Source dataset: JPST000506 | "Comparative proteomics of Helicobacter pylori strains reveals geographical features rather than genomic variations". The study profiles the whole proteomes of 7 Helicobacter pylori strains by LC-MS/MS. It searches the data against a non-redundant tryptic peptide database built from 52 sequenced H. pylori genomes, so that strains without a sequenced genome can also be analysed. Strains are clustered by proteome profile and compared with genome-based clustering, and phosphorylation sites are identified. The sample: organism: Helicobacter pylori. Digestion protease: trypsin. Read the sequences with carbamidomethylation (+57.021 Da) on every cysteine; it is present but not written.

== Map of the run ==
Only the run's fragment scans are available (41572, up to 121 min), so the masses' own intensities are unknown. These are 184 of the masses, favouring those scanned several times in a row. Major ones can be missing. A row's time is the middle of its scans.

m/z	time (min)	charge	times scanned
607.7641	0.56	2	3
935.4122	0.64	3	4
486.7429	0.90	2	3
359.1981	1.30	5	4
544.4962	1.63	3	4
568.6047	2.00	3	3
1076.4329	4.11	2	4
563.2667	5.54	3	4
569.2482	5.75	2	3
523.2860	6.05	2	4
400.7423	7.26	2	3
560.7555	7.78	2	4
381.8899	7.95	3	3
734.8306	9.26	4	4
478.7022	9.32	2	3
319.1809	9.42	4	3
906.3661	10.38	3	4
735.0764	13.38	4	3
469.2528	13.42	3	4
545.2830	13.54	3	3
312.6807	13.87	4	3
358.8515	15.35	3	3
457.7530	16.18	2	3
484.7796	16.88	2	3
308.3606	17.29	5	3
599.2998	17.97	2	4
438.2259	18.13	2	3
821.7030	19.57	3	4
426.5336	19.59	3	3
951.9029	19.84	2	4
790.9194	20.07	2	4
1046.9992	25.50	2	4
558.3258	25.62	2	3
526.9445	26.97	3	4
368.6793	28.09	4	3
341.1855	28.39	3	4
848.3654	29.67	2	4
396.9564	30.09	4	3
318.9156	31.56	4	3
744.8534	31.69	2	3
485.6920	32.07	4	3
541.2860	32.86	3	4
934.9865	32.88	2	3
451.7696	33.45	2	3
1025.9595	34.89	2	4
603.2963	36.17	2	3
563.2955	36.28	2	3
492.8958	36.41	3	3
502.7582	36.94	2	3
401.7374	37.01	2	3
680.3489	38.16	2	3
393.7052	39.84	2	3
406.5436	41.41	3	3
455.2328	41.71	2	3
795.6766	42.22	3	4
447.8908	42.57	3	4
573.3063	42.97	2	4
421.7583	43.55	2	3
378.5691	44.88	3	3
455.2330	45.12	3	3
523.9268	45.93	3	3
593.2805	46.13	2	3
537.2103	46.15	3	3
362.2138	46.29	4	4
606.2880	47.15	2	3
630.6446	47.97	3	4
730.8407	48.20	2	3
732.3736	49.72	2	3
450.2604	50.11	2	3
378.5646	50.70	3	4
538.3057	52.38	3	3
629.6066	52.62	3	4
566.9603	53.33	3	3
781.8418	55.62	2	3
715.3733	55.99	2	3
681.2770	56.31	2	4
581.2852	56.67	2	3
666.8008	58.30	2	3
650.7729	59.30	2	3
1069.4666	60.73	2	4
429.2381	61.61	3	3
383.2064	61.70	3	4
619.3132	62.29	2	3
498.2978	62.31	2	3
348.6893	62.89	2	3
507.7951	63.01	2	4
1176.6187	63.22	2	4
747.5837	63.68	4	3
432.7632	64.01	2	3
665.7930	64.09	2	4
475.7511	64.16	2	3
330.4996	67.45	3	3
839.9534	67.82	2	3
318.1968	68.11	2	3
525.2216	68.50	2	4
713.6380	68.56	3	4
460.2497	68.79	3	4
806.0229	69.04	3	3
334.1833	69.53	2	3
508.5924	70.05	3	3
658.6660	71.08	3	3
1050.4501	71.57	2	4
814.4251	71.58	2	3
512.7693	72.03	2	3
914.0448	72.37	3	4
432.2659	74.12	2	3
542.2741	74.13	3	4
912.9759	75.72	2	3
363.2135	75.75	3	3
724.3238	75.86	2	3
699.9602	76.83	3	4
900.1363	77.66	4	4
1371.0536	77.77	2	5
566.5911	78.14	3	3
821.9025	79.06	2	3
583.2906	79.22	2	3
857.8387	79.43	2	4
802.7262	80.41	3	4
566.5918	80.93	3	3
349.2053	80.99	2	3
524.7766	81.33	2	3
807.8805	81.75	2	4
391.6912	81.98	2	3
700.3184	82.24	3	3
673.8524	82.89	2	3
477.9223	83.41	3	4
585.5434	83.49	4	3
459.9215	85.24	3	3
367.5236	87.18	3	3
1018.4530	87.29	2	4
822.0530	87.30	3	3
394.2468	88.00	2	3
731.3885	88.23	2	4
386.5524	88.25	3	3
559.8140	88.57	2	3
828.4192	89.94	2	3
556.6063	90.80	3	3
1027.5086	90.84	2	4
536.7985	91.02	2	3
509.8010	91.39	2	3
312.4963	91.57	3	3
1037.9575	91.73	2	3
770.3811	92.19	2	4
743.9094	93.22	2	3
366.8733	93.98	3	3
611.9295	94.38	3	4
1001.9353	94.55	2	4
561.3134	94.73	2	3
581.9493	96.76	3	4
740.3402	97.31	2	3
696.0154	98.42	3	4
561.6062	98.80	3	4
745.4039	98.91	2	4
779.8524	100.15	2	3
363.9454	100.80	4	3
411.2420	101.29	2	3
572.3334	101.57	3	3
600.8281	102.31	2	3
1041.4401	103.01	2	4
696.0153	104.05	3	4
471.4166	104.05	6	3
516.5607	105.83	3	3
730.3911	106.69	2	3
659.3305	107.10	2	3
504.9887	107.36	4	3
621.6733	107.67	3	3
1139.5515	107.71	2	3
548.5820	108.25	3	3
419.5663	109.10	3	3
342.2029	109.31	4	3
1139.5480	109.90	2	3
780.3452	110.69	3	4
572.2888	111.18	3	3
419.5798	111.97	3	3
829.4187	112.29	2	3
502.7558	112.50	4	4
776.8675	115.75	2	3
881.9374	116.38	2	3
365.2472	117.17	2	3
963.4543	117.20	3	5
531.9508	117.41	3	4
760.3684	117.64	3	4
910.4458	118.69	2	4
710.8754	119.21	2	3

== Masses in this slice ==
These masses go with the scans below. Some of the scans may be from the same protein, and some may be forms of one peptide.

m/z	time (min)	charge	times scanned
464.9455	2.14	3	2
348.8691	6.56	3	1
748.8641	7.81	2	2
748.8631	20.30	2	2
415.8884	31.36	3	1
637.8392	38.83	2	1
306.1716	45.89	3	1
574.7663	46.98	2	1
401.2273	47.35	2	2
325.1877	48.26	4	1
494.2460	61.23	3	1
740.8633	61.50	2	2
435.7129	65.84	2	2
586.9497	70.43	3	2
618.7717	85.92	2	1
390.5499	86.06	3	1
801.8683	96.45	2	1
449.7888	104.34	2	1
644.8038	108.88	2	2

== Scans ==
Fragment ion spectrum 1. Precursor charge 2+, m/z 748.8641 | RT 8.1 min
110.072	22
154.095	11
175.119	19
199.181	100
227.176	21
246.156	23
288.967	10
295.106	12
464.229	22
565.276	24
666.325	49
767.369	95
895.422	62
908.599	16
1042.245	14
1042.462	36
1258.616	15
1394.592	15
Fragment ions:
175.119	y1 +R
246.156	y2 +A
464.229	y4 +SM
565.276	y5 +T
666.325	y6 +T
767.369	y7 +T
895.422	y8 +Q
1042.462	y9 +M(ox)
227.176	b2 +IL
1258.616	b12-CH4SO
199.181	a2
Ranked matches: {"ILNNM(ox)QTTTSMAR": "very strong"}
Source protein: a variant or close relative of D-lactate dehydrogenase (cytochrome) (EGV97_01930, A0A4Y4XJH9)

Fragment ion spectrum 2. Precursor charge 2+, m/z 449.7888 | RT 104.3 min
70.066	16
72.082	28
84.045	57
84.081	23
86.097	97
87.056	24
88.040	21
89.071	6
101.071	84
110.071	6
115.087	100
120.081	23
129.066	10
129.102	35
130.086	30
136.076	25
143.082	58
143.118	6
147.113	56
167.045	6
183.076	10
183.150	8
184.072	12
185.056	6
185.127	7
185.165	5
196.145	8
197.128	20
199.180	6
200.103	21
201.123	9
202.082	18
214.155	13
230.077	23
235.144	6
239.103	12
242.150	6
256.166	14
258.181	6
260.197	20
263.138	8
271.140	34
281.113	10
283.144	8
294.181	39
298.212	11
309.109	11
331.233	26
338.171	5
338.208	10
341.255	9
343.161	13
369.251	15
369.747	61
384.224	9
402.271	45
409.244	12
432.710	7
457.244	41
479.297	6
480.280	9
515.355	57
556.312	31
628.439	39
Fragment ions:
147.113	y1 +K
260.197	y2 +L
331.233	y3 +A
402.271	y4 +A
515.355	y5 +L
258.181	y5++
628.439	y6 +I
143.082	b2 +AA
271.140	b3 +Q
384.224	b4 +I
129.102	y1-H2O
130.086	y1-NH3
479.297	b5-H2O
480.280	b5-NH3
115.087	a2
185.127	int LA
200.103	int AQ
214.155	int QI-CO
242.150	int QI
256.166	int LAA
298.212	int ILA
369.251	int ILAA
84.045	immonium Q-NH3
84.081	immonium K-NH3
86.097	immonium L/I
101.071	immonium Q
Ranked matches: {"AAQILAALK": "very strong"}
Source protein: D-lactate dehydrogenase (cytochrome) (EGV97_01930, A0A4Y4XJH9)

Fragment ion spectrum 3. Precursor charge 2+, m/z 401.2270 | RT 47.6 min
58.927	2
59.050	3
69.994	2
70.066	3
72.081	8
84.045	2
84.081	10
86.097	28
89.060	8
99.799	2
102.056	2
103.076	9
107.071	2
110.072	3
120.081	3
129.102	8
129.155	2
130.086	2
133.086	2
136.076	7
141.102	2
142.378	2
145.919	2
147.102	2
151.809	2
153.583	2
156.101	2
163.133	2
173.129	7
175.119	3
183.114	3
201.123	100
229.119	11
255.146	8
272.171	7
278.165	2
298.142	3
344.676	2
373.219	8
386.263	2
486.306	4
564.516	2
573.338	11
Fragment ions:
175.119	y1 +R
272.171	y2 +P
373.219	y3 +T
486.306	y4 +L
573.338	y5 +S
229.119	b2 +DL
255.146	y2-NH3
278.165	y5-H2O++
298.142	b3-H2O
201.123	a2
70.066	immonium P
86.097	immonium L/I
Ranked matches: {"DLSLTPR": "very strong"}
Source protein: D-lactate dehydrogenase (cytochrome) (EGV97_01930, A0A4Y4XJH9)

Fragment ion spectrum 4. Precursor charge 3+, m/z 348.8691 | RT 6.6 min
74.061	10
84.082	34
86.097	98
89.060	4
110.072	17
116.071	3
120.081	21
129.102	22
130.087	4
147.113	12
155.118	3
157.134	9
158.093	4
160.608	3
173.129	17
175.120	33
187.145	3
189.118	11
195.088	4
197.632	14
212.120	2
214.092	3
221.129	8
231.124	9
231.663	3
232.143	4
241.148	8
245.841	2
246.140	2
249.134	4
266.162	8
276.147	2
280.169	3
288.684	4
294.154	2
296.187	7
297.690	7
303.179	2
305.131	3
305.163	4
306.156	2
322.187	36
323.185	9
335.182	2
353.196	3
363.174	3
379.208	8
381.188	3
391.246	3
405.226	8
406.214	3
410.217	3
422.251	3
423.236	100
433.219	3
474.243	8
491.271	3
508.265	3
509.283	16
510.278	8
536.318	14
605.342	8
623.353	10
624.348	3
Fragment ions:
175.120	y1 +R
322.187	y2 +F
423.236	y3 +T
212.120	y3++
536.318	y4 +L
623.353	y5 +S
266.162	b2 +KH
323.185	b3 +G
422.251	b4 +V
509.283	b5 +S
158.093	y1-NH3
305.163	y2-NH3
406.214	y3-NH3
353.196	y6-NH3++
249.134	b2-NH3
306.156	b3-NH3
405.226	b4-NH3
491.271	b5-H2O
246.140	b5-H2O++
605.342	b6-NH3
303.179	b6-NH3++
195.088	int HG
294.154	int HGV
381.188	int HGVS
74.061	immonium T
84.082	immonium K-NH3
86.097	immonium L/I
110.072	immonium H
120.081	immonium F
Ranked matches: {"KHGVSLTFR": "very strong"}
Source protein: D-lactate dehydrogenase (cytochrome) (EGV97_01930, A0A4Y4XJH9)

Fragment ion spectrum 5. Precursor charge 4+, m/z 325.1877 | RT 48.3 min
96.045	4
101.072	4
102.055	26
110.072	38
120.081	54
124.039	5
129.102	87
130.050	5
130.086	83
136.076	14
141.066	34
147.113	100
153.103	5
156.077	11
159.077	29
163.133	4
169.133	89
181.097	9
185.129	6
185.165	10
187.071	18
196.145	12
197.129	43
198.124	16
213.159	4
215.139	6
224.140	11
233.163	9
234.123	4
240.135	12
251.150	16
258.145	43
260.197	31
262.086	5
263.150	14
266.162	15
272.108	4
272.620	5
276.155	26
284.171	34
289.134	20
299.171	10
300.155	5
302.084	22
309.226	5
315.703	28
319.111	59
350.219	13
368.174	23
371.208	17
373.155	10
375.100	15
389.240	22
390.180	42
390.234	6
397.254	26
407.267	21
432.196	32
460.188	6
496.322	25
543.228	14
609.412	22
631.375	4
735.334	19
Fragment ions:
147.113	y1 +K
284.171	y2 +H
397.254	y3 +I
496.322	y4 +V
609.412	y5 +I
289.134	b2 +KC
390.180	b3 +T
129.102	y1-H2O
130.086	y1-NH3
266.162	y2-H2O
389.240	y7-H2O++
272.108	b2-NH3
373.155	b3-NH3
300.155	int LGE
350.219	int VIH
102.055	immonium E
110.072	immonium H
Ranked matches: {"KCTLGEIVIHK": "very strong"}
Source protein: D-lactate dehydrogenase (cytochrome) (EGV97_01930, A0A4Y4XJH9)

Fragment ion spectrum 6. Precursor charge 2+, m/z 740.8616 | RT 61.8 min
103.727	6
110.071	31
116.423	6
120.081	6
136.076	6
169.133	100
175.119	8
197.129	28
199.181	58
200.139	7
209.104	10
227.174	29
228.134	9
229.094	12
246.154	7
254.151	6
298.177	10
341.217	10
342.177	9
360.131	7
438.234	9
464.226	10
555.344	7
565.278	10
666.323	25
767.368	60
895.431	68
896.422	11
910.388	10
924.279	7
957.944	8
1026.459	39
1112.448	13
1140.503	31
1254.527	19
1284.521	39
Relative to scan 1, the neutral mass is about 16.01 Da lighter. The peaks in common include that scan's b2, y1, y2, y4, y5, y6, y7 and y8. Moved by the same mass: scan 1's y9 to 1026.459.
Fragment ions:
175.119	y1 +R
246.154	y2 +A
464.226	y4 +SM
565.278	y5 +T
666.323	y6 +T
767.368	y7 +T
895.431	y8 +Q
1026.459	y9 +M
1140.503	y10 +N
227.174	b2 +IL
341.217	b3 +N
438.234	b4-NH3
199.181	a2
200.139	int LN-CO
228.134	int LN
229.094	int NN
342.177	int LNN
360.131	int NNM
Ranked matches: {"ILNNMQTTTSMAR": "strong"}
Source protein: a variant or close relative of D-lactate dehydrogenase (cytochrome) (EGV97_01930, A0A4Y4XJH9)

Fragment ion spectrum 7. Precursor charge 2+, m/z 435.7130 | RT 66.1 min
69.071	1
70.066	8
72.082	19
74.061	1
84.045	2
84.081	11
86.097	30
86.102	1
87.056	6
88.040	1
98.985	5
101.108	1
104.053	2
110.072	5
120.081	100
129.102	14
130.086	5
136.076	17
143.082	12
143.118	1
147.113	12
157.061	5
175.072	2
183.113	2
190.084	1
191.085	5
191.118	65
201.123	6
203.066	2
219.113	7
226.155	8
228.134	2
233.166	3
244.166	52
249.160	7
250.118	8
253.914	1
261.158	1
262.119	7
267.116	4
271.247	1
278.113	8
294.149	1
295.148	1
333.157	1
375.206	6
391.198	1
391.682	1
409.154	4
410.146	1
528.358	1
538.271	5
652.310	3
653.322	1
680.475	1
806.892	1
Fragment ions:
147.113	y1 +K
244.166	y2 +P
375.206	y3 +M
538.271	y4 +Y
652.310	y5 +N
219.113	b2 +AF
333.157	b3 +N
129.102	y1-H2O
130.086	y1-NH3
226.155	y2-H2O
391.682	y6-NH3++
191.118	a2
250.118	int NY-CO
262.119	int FN
278.113	int NY
409.154	int NYM
70.066	immonium P
84.081	immonium K-NH3
87.056	immonium N
101.108	immonium K
104.053	immonium M
120.081	immonium F
136.076	immonium Y
Ranked matches: {"AFNYMPK": "very strong"}
Source protein: D-lactate dehydrogenase (cytochrome) (EGV97_01930, A0A4Y4XJH9)

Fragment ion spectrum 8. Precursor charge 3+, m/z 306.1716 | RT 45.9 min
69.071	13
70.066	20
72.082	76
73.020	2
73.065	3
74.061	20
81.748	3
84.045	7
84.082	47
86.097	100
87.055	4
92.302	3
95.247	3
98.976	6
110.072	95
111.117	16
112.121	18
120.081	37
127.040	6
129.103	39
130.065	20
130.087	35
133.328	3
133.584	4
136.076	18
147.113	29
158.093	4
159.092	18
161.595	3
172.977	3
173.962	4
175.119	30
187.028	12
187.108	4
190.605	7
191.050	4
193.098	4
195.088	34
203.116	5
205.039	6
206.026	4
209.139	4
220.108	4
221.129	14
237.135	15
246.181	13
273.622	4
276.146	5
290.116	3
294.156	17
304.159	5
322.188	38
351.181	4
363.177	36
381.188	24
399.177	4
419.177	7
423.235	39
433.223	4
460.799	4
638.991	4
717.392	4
Against scan 4, the neutral mass is about 128.09 Da lighter. Shared peaks include that scan's y1, y2 and y3. Moved by the same mass: that scan's b3 to 195.088 (b2 here), b4 to 294.156 (b3 here), b5 to 381.188 (b4 here).
Fragment ions:
175.119	y1 +R
322.188	y2 +F
161.595	y2++
423.235	y3 +T
195.088	b2 +HG
294.156	b3 +V
381.188	b4 +S
158.093	y1-NH3
203.116	y3-H2O++
276.146	b3-H2O
363.177	b4-H2O
187.108	int VS
72.082	immonium V
74.061	immonium T
86.097	immonium L/I
110.072	immonium H
120.081	immonium F
Ranked matches: {"HGVSLTFR": "very strong"}
Source protein: D-lactate dehydrogenase (cytochrome) (EGV97_01930, A0A4Y4XJH9)

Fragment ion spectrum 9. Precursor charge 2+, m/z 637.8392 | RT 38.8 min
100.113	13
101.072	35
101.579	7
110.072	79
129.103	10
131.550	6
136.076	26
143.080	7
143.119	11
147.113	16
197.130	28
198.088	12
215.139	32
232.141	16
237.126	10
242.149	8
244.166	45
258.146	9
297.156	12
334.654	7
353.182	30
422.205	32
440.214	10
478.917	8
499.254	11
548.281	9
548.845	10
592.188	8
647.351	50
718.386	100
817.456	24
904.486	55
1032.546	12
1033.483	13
Fragment ions:
232.141	y2 +GR
647.351	y6
718.386	y7 +A
817.456	y8 +V
904.486	y9 +S
1032.546	y10 +Q
353.182	b3-H2O
440.214	b4-H2O
215.139	a2
242.149	int IQ
258.146	int SVA
101.072	immonium Q
Ranked matches: {"EIQSVATNSIGR": "very strong"}
Source protein: Carbamoyltransferase (hypF, A0A7K1NZR8)

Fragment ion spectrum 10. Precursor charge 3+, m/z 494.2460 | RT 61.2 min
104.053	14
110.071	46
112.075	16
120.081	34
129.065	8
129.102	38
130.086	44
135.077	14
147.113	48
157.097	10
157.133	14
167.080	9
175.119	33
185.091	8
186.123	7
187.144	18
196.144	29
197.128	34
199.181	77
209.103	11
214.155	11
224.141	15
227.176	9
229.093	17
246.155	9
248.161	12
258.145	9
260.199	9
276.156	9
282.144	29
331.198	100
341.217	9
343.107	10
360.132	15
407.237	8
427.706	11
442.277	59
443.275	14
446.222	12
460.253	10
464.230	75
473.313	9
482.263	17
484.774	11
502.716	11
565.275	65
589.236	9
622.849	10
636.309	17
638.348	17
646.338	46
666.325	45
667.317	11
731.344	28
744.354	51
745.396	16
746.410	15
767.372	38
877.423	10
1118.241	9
The same neutral mass as scan 6, in a different charge state. Recurring here: that scan's b2, b3, y1, y2, y4, y5, y6 and y7.
Fragment ions:
175.119	y1 +R
246.155	y2 +A
464.230	y4 +SM
565.275	y5 +T
666.325	y6 +T
767.372	y7 +T
227.176	b2 +IL
341.217	b3 +N
446.222	y4-H2O
877.423	y8-H2O
199.181	a2
360.132	int NNM
104.053	immonium M
Ranked matches: {"ILNNMQTTTSMAR": "very strong"}
Source protein: a variant or close relative of D-lactate dehydrogenase (cytochrome) (EGV97_01930, A0A4Y4XJH9)

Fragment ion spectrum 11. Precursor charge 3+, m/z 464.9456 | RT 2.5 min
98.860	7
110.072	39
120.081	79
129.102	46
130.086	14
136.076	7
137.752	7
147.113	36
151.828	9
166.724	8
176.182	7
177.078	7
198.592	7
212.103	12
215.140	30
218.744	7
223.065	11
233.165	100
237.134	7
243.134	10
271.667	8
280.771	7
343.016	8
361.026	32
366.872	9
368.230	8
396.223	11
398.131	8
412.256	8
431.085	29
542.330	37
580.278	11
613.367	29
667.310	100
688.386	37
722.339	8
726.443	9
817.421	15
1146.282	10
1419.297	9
Fragment ions:
147.113	y1 +K
542.330	y5
271.667	y5++
613.367	y6 +A
412.256	y8++ +PL
129.102	b2++ +KK
130.086	y1-NH3
396.223	int LAPN
Ranked matches: {"KKPDTPLAPNIAK": "very strong"}
Source protein: Carbamoyltransferase (hypF, A0A7K1NZR8)

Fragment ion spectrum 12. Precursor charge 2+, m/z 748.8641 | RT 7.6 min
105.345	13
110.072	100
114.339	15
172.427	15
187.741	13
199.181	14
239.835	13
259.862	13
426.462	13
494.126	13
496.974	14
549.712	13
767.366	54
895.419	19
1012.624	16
Fragment ions:
767.366	y7
895.419	y8 +Q
199.181	a2
Ranked matches: {"ILNNM(ox)QTTTSMAR": "weak"}
Source protein: a variant or close relative of D-lactate dehydrogenase (cytochrome) (EGV97_01930, A0A4Y4XJH9), if the peptide is right

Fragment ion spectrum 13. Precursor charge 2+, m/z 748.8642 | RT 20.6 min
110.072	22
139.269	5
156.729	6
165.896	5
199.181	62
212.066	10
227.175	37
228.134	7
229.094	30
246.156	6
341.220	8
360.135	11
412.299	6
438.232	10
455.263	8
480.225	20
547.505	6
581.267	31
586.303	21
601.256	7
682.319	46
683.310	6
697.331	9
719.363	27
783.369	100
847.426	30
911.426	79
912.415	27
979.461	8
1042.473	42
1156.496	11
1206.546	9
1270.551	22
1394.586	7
Same precursor as scan 1, but 13 min later. A modification may sit on another residue here, which would move the fragments between the two sites. Recurring here: scan 1's b2, y2 and y9.
Fragment ions:
246.156	y2 +AR
480.225	y4 +SM(ox)
581.267	y5 +T
682.319	y6 +T
783.369	y7 +T
911.426	y8 +Q
1042.473	y9 +M
1156.496	y10 +N
1270.551	y11 +N
227.175	b2 +IL
341.220	b3 +N
455.263	b4 +N
586.303	b5 +M
847.426	y8-CH4SO
1206.546	y11-CH4SO
683.310	y12-H2O++
438.232	b4-NH3
697.331	b6-NH3
199.181	a2
228.134	int LN
229.094	int NN
360.135	int NNM
Ranked matches: {"ILNNMQTTTSM(ox)AR": "very strong"}
Source protein: a variant or close relative of D-lactate dehydrogenase (cytochrome) (EGV97_01930, A0A4Y4XJH9)

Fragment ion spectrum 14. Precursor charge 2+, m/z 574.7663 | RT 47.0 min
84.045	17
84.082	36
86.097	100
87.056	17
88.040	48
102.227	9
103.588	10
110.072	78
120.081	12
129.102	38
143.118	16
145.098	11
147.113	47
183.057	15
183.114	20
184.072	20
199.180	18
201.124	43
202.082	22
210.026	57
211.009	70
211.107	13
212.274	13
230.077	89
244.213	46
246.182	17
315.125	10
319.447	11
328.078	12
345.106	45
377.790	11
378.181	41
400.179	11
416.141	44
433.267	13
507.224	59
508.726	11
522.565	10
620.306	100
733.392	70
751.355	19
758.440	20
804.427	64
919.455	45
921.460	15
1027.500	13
Fragment ions:
147.113	y1 +K
378.181	y3 +CA
507.224	y4 +E
620.306	y5 +L
733.392	y6 +L
804.427	y7 +A
919.455	y8 +D
230.077	b2 +ND
345.106	b3 +D
416.141	b4 +A
129.102	y1-H2O
201.124	y2-NH3
328.078	b3-NH3
87.056	a1
202.082	a2
84.045	immonium E-H2O
84.082	immonium K-NH3
86.097	immonium L/I
88.040	immonium D
Ranked matches: {"NDDALLECAK": "very strong"}
Source protein: Carbamoyltransferase (hypF, A0A7K1NZR8)

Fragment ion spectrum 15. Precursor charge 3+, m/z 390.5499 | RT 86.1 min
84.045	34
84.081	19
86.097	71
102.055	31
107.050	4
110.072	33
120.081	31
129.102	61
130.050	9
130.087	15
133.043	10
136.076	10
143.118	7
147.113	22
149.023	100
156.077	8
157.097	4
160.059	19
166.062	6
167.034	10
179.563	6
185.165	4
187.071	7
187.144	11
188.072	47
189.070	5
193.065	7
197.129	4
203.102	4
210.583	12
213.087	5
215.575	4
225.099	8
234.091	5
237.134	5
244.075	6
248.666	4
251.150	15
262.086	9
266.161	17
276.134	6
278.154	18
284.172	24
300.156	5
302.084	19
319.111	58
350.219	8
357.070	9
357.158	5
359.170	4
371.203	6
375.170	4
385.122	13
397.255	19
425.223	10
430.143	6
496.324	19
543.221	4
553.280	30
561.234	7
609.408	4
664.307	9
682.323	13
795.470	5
Against scan 5, the neutral mass is about 128.09 Da lighter. Shared peaks include that scan's y1, y2, y3, y4 and y5. Shifted by that mass: that scan's b3 to 262.086 (b2 here).
Fragment ions:
147.113	y1 +K
284.172	y2 +H
397.255	y3 +I
496.324	y4 +V
248.666	y4++
609.408	y5 +I
795.470	y7 +GE
262.086	b2 +CT
375.170	b3 +L
561.234	b5 +GE
129.102	y1-H2O
130.087	y1-NH3
266.161	y2-H2O
244.075	b2-H2O
357.158	b3-H2O
543.221	b5-H2O
133.043	a1
234.091	a2
300.156	int LGE
350.219	int VIH
84.045	immonium E-H2O
84.081	immonium K-NH3
86.097	immonium L/I
102.055	immonium E
110.072	immonium H
Ranked matches: {"CTLGEIVIHK": "very strong"}
Source protein: D-lactate dehydrogenase (cytochrome) (EGV97_01930, A0A4Y4XJH9)

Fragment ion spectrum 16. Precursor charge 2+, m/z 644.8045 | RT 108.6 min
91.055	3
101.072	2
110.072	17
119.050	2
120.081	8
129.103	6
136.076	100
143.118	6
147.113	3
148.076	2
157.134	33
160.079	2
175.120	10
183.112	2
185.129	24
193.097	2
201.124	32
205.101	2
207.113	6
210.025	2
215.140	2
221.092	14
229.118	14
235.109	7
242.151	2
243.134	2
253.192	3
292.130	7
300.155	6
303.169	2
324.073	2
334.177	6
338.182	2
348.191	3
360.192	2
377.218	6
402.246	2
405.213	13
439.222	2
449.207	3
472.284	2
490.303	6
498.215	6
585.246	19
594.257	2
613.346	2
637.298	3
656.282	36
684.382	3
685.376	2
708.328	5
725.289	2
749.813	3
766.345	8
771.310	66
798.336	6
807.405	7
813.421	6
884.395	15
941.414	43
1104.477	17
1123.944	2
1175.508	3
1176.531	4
Fragment ions:
175.120	y1 +R
338.182	y2 +Y
498.215	y3 +C
585.246	y4 +S
656.282	y5 +A
771.310	y6 +D
884.395	y7 +I
941.414	y8 +G
1104.477	y9 +Y
1175.508	y10 +A
185.129	b2 +LA
348.191	b3 +Y
405.213	b4 +G
157.134	a2
377.218	a4
193.097	int YG-CO
201.124	int ID-CO
207.113	int AY-CO
221.092	int YG
229.118	int ID
235.109	int AY
292.130	int AYG
300.155	int IDA
334.177	int YGI
136.076	immonium Y
Ranked matches: {"LAYGIDASCYR": "very strong"}
Source protein: D-lactate dehydrogenase (cytochrome) (EGV97_01930, A0A4Y4XJH9)

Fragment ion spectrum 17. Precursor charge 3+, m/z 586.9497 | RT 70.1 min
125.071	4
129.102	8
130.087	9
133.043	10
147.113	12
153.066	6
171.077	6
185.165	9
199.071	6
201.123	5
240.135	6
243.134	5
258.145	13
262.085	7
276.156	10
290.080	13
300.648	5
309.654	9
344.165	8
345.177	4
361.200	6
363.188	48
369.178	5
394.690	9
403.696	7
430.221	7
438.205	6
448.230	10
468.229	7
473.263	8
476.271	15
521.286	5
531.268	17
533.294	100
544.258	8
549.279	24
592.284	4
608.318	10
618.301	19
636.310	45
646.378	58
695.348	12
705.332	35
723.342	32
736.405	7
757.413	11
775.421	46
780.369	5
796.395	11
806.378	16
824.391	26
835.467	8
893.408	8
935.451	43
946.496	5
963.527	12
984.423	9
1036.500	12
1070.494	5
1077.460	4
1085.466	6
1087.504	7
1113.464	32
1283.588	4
Fragment ions:
147.113	y1 +K
276.156	y2 +E
363.188	y3 +S
476.271	y4 +L
533.294	y5 +G
646.378	y6 +I
775.421	y7 +E
935.451	y8 +C
468.229	y8++
1036.500	y9 +T
361.200	b3 +RGF
448.230	b4 +S
549.279	b5 +T
636.310	b6 +S
723.342	b7 +S
824.391	b8 +T
984.423	b9 +C
1113.464	b10 +E
129.102	y1-H2O
130.087	y1-NH3
258.145	y2-H2O
345.177	y3-H2O
757.413	y7-H2O
430.221	b4-H2O
531.268	b5-H2O
618.301	b6-H2O
309.654	b6-H2O++
705.332	b7-H2O
806.378	b8-H2O
403.696	b8-H2O++
521.286	a5
608.318	a6
695.348	a7
796.395	a8
1085.466	a10
201.123	int LS
243.134	int EI
262.085	int TC
290.080	int CE
133.043	immonium C(cam)
Ranked matches: {"RGFSTSSTCEIGLSEK": "very strong"}
Source protein: D-lactate dehydrogenase (cytochrome) (EGV97_01930, A0A4Y4XJH9)

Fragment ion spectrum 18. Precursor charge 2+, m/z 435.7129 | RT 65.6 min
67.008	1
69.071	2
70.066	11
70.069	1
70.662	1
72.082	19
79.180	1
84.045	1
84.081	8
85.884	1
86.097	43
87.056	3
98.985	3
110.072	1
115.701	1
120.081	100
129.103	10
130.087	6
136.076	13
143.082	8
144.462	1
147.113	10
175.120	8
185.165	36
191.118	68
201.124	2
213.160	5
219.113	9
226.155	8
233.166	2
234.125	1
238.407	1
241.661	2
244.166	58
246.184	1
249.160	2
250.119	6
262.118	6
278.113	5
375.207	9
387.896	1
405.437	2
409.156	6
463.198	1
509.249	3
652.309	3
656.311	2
The same precursor as scan 7. Recurring here: scan 7's b2, y1, y2, y3 and y5.
Fragment ions:
147.113	y1 +K
244.166	y2 +P
375.207	y3 +M
652.309	y5 +NY
219.113	b2 +AF
129.103	y1-H2O
130.087	y1-NH3
226.155	y2-H2O
191.118	a2
234.125	int FN-CO
250.119	int NY-CO
262.118	int FN
278.113	int NY
409.156	int NYM
70.066	immonium P
84.081	immonium K-NH3
87.056	immonium N
120.081	immonium F
136.076	immonium Y
Ranked matches: {"AFNYMPK": "strong"}
Source protein: D-lactate dehydrogenase (cytochrome) (EGV97_01930, A0A4Y4XJH9)

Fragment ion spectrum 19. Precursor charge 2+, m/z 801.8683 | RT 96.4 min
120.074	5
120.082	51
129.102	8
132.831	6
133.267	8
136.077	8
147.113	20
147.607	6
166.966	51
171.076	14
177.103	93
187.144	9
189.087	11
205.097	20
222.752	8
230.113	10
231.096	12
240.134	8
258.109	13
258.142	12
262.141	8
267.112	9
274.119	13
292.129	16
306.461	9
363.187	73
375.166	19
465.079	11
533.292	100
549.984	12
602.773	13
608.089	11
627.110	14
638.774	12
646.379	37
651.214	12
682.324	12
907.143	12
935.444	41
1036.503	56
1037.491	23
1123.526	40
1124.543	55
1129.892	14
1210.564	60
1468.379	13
Against scan 17, the neutral mass is about 156.11 Da lighter. Shared peaks include scan 17's y1, y3, y5, y6, y8 and y9. Shifted by that mass: that scan's b3 to 205.097 (b2 here), b4 to 292.129 (b3 here).
Fragment ions:
147.113	y1 +K
363.187	y3 +SE
533.292	y5 +GL
646.379	y6 +I
935.444	y8 +CE
1036.503	y9 +T
1123.526	y10 +S
1210.564	y11 +S
205.097	b2 +GF
292.129	b3 +S
129.102	y1-H2O
258.142	y2-H2O
274.119	b3-H2O
375.166	b4-H2O
177.103	a2
171.076	int ST-H2O
189.087	int ST
120.082	immonium F
Ranked matches: {"GFSTSSTCEIGLSEK": "very strong"}
Source protein: D-lactate dehydrogenase (cytochrome) (EGV97_01930, A0A4Y4XJH9)

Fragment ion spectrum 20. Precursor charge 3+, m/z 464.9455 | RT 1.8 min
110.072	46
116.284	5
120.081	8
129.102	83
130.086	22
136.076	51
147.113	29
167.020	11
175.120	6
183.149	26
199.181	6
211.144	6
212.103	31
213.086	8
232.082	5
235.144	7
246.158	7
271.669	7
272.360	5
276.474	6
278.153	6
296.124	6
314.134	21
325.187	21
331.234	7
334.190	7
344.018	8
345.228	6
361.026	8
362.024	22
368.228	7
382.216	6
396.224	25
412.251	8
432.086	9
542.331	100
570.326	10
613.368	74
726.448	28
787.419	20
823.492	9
The same precursor as scan 11. Recurring here: that scan's b2++, y1, y5, y5++, y6 and y8++.
Fragment ions:
147.113	y1 +K
331.234	y3 +IA
542.331	y5 +PN
271.669	y5++
613.368	y6 +A
726.448	y7 +L
412.251	y8++ +P
129.102	b2++ +KK
235.144	b4++ +PD
570.326	b5 +T
334.190	b6++ +P
130.086	y1-NH3
325.187	b6-H2O++
382.216	b7-NH3++
183.149	int PL-CO
211.144	int PL
212.103	int PN
213.086	int PD
296.124	int PDT-H2O
314.134	int PDT
396.224	int LAPN
Ranked matches: {"KKPDTPLAPNIAK": "very strong"}
Source protein: Carbamoyltransferase (hypF, A0A7K1NZR8)

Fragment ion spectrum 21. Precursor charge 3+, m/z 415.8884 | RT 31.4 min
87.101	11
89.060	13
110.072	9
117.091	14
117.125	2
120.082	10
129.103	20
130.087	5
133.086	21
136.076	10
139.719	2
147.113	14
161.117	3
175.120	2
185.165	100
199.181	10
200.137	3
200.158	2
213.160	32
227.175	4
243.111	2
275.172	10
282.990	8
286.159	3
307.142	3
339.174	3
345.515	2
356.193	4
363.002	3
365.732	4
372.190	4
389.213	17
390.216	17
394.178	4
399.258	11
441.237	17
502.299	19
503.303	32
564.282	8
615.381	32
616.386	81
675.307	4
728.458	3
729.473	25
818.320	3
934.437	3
Fragment ions:
147.113	y1 +K
307.142	y2 +C
394.178	y3 +S
564.282	y5 +GI
441.237	b3 +RFH
129.103	y1-H2O
130.087	y1-NH3
110.072	immonium H
120.082	immonium F
Ranked matches: {"RFHIQGISCK": "strong"}
Source protein: Carbamoyltransferase (hypF, A0A7K1NZR8)

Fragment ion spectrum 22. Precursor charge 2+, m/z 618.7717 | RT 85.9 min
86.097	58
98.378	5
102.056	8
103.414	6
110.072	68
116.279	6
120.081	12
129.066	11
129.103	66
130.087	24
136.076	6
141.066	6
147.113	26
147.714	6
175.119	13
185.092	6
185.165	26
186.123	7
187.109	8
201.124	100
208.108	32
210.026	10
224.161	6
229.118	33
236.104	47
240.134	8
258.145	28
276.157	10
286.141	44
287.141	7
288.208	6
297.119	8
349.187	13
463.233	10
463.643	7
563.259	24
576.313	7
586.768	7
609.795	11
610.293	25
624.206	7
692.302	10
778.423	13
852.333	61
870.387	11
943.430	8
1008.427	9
Fragment ions:
175.119	y1 +R
288.208	y2 +L
563.259	y4 +DC
692.302	y5 +E
852.333	y6 +C
1008.427	y8 +GV
229.118	b2 +DL
286.141	b3 +G
201.124	a2
258.145	a3
86.097	immonium L/I
102.056	immonium E
Ranked matches: {"DLGVCEDCLR": "very strong"}
Source protein: Carbamoyltransferase (hypF, A0A7K1NZR8)

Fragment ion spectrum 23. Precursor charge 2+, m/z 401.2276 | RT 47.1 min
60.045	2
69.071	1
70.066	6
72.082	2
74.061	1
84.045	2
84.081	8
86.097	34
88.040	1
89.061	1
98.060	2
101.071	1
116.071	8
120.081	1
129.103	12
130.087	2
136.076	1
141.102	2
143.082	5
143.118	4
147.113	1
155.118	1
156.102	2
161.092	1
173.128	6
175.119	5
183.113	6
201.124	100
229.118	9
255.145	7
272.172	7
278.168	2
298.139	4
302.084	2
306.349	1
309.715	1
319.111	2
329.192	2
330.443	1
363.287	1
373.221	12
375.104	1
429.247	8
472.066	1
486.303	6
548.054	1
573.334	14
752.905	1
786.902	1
Same precursor as scan 3. The peaks in common include that scan's b2, y1, y2, y3, y4 and y5.
Fragment ions:
175.119	y1 +R
272.172	y2 +P
373.221	y3 +T
486.303	y4 +L
573.334	y5 +S
229.118	b2 +DL
255.145	y2-NH3
278.168	y5-H2O++
298.139	b3-H2O
88.040	a1
201.124	a2
60.045	immonium S
70.066	immonium P
74.061	immonium T
86.097	immonium L/I
Ranked matches: {"DLSLTPR": "very strong"}
Source protein: D-lactate dehydrogenase (cytochrome) (EGV97_01930, A0A4Y4XJH9)

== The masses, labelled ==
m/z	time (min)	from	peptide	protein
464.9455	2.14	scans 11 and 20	KKPDTPLAPNIAK	hypF
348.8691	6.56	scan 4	KHGVSLTFR	D-lactate dehydrogenase (cytochrome) (A0A4Y4XJH9)
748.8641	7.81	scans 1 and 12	ILNNM(ox)QTTTSMAR	a variant or close relative of D-lactate dehydrogenase (cytochrome) (A0A4Y4XJH9)
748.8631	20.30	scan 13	ILNNMQTTTSM(ox)AR	a variant or close relative of D-lactate dehydrogenase (cytochrome) (A0A4Y4XJH9)
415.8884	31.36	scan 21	RFHIQGISCK	hypF
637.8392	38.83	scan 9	EIQSVATNSIGR	hypF
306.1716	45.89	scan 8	HGVSLTFR	D-lactate dehydrogenase (cytochrome) (A0A4Y4XJH9)
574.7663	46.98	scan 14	NDDALLECAK	hypF
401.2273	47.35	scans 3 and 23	DLSLTPR	D-lactate dehydrogenase (cytochrome) (A0A4Y4XJH9)
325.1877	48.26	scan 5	KCTLGEIVIHK	D-lactate dehydrogenase (cytochrome) (A0A4Y4XJH9)
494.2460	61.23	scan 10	ILNNMQTTTSMAR	a variant or close relative of D-lactate dehydrogenase (cytochrome) (A0A4Y4XJH9)
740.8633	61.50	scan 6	ILNNMQTTTSMAR	a variant or close relative of D-lactate dehydrogenase (cytochrome) (A0A4Y4XJH9)
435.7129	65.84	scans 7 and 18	AFNYMPK	D-lactate dehydrogenase (cytochrome) (A0A4Y4XJH9)
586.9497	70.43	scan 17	RGFSTSSTCEIGLSEK	D-lactate dehydrogenase (cytochrome) (A0A4Y4XJH9)
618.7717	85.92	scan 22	DLGVCEDCLR	hypF
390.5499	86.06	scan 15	CTLGEIVIHK	D-lactate dehydrogenase (cytochrome) (A0A4Y4XJH9)
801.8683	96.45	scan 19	GFSTSSTCEIGLSEK	D-lactate dehydrogenase (cytochrome) (A0A4Y4XJH9)
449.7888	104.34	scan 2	AAQILAALK	D-lactate dehydrogenase (cytochrome) (A0A4Y4XJH9)
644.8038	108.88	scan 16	LAYGIDASCYR	D-lactate dehydrogenase (cytochrome) (A0A4Y4XJH9)

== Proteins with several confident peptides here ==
- Scans 1, 2, 3, 4, 5, 6, 7, 8, 10, 13, 15, 16, 17, 18, 19 and 23: 11 peptides of D-lactate dehydrogenase (cytochrome) (EGV97_01930, A0A4Y4XJH9) or of its close relatives. Scan 12 may belong here too.
- Scans 9, 11, 14, 20, 21 and 22: 5 peptides of Carbamoyltransferase (hypF, A0A7K1NZR8). These scans cover residues 120-129, 188-197, 210-219, 297-309 and 608-619 of its 769 residues.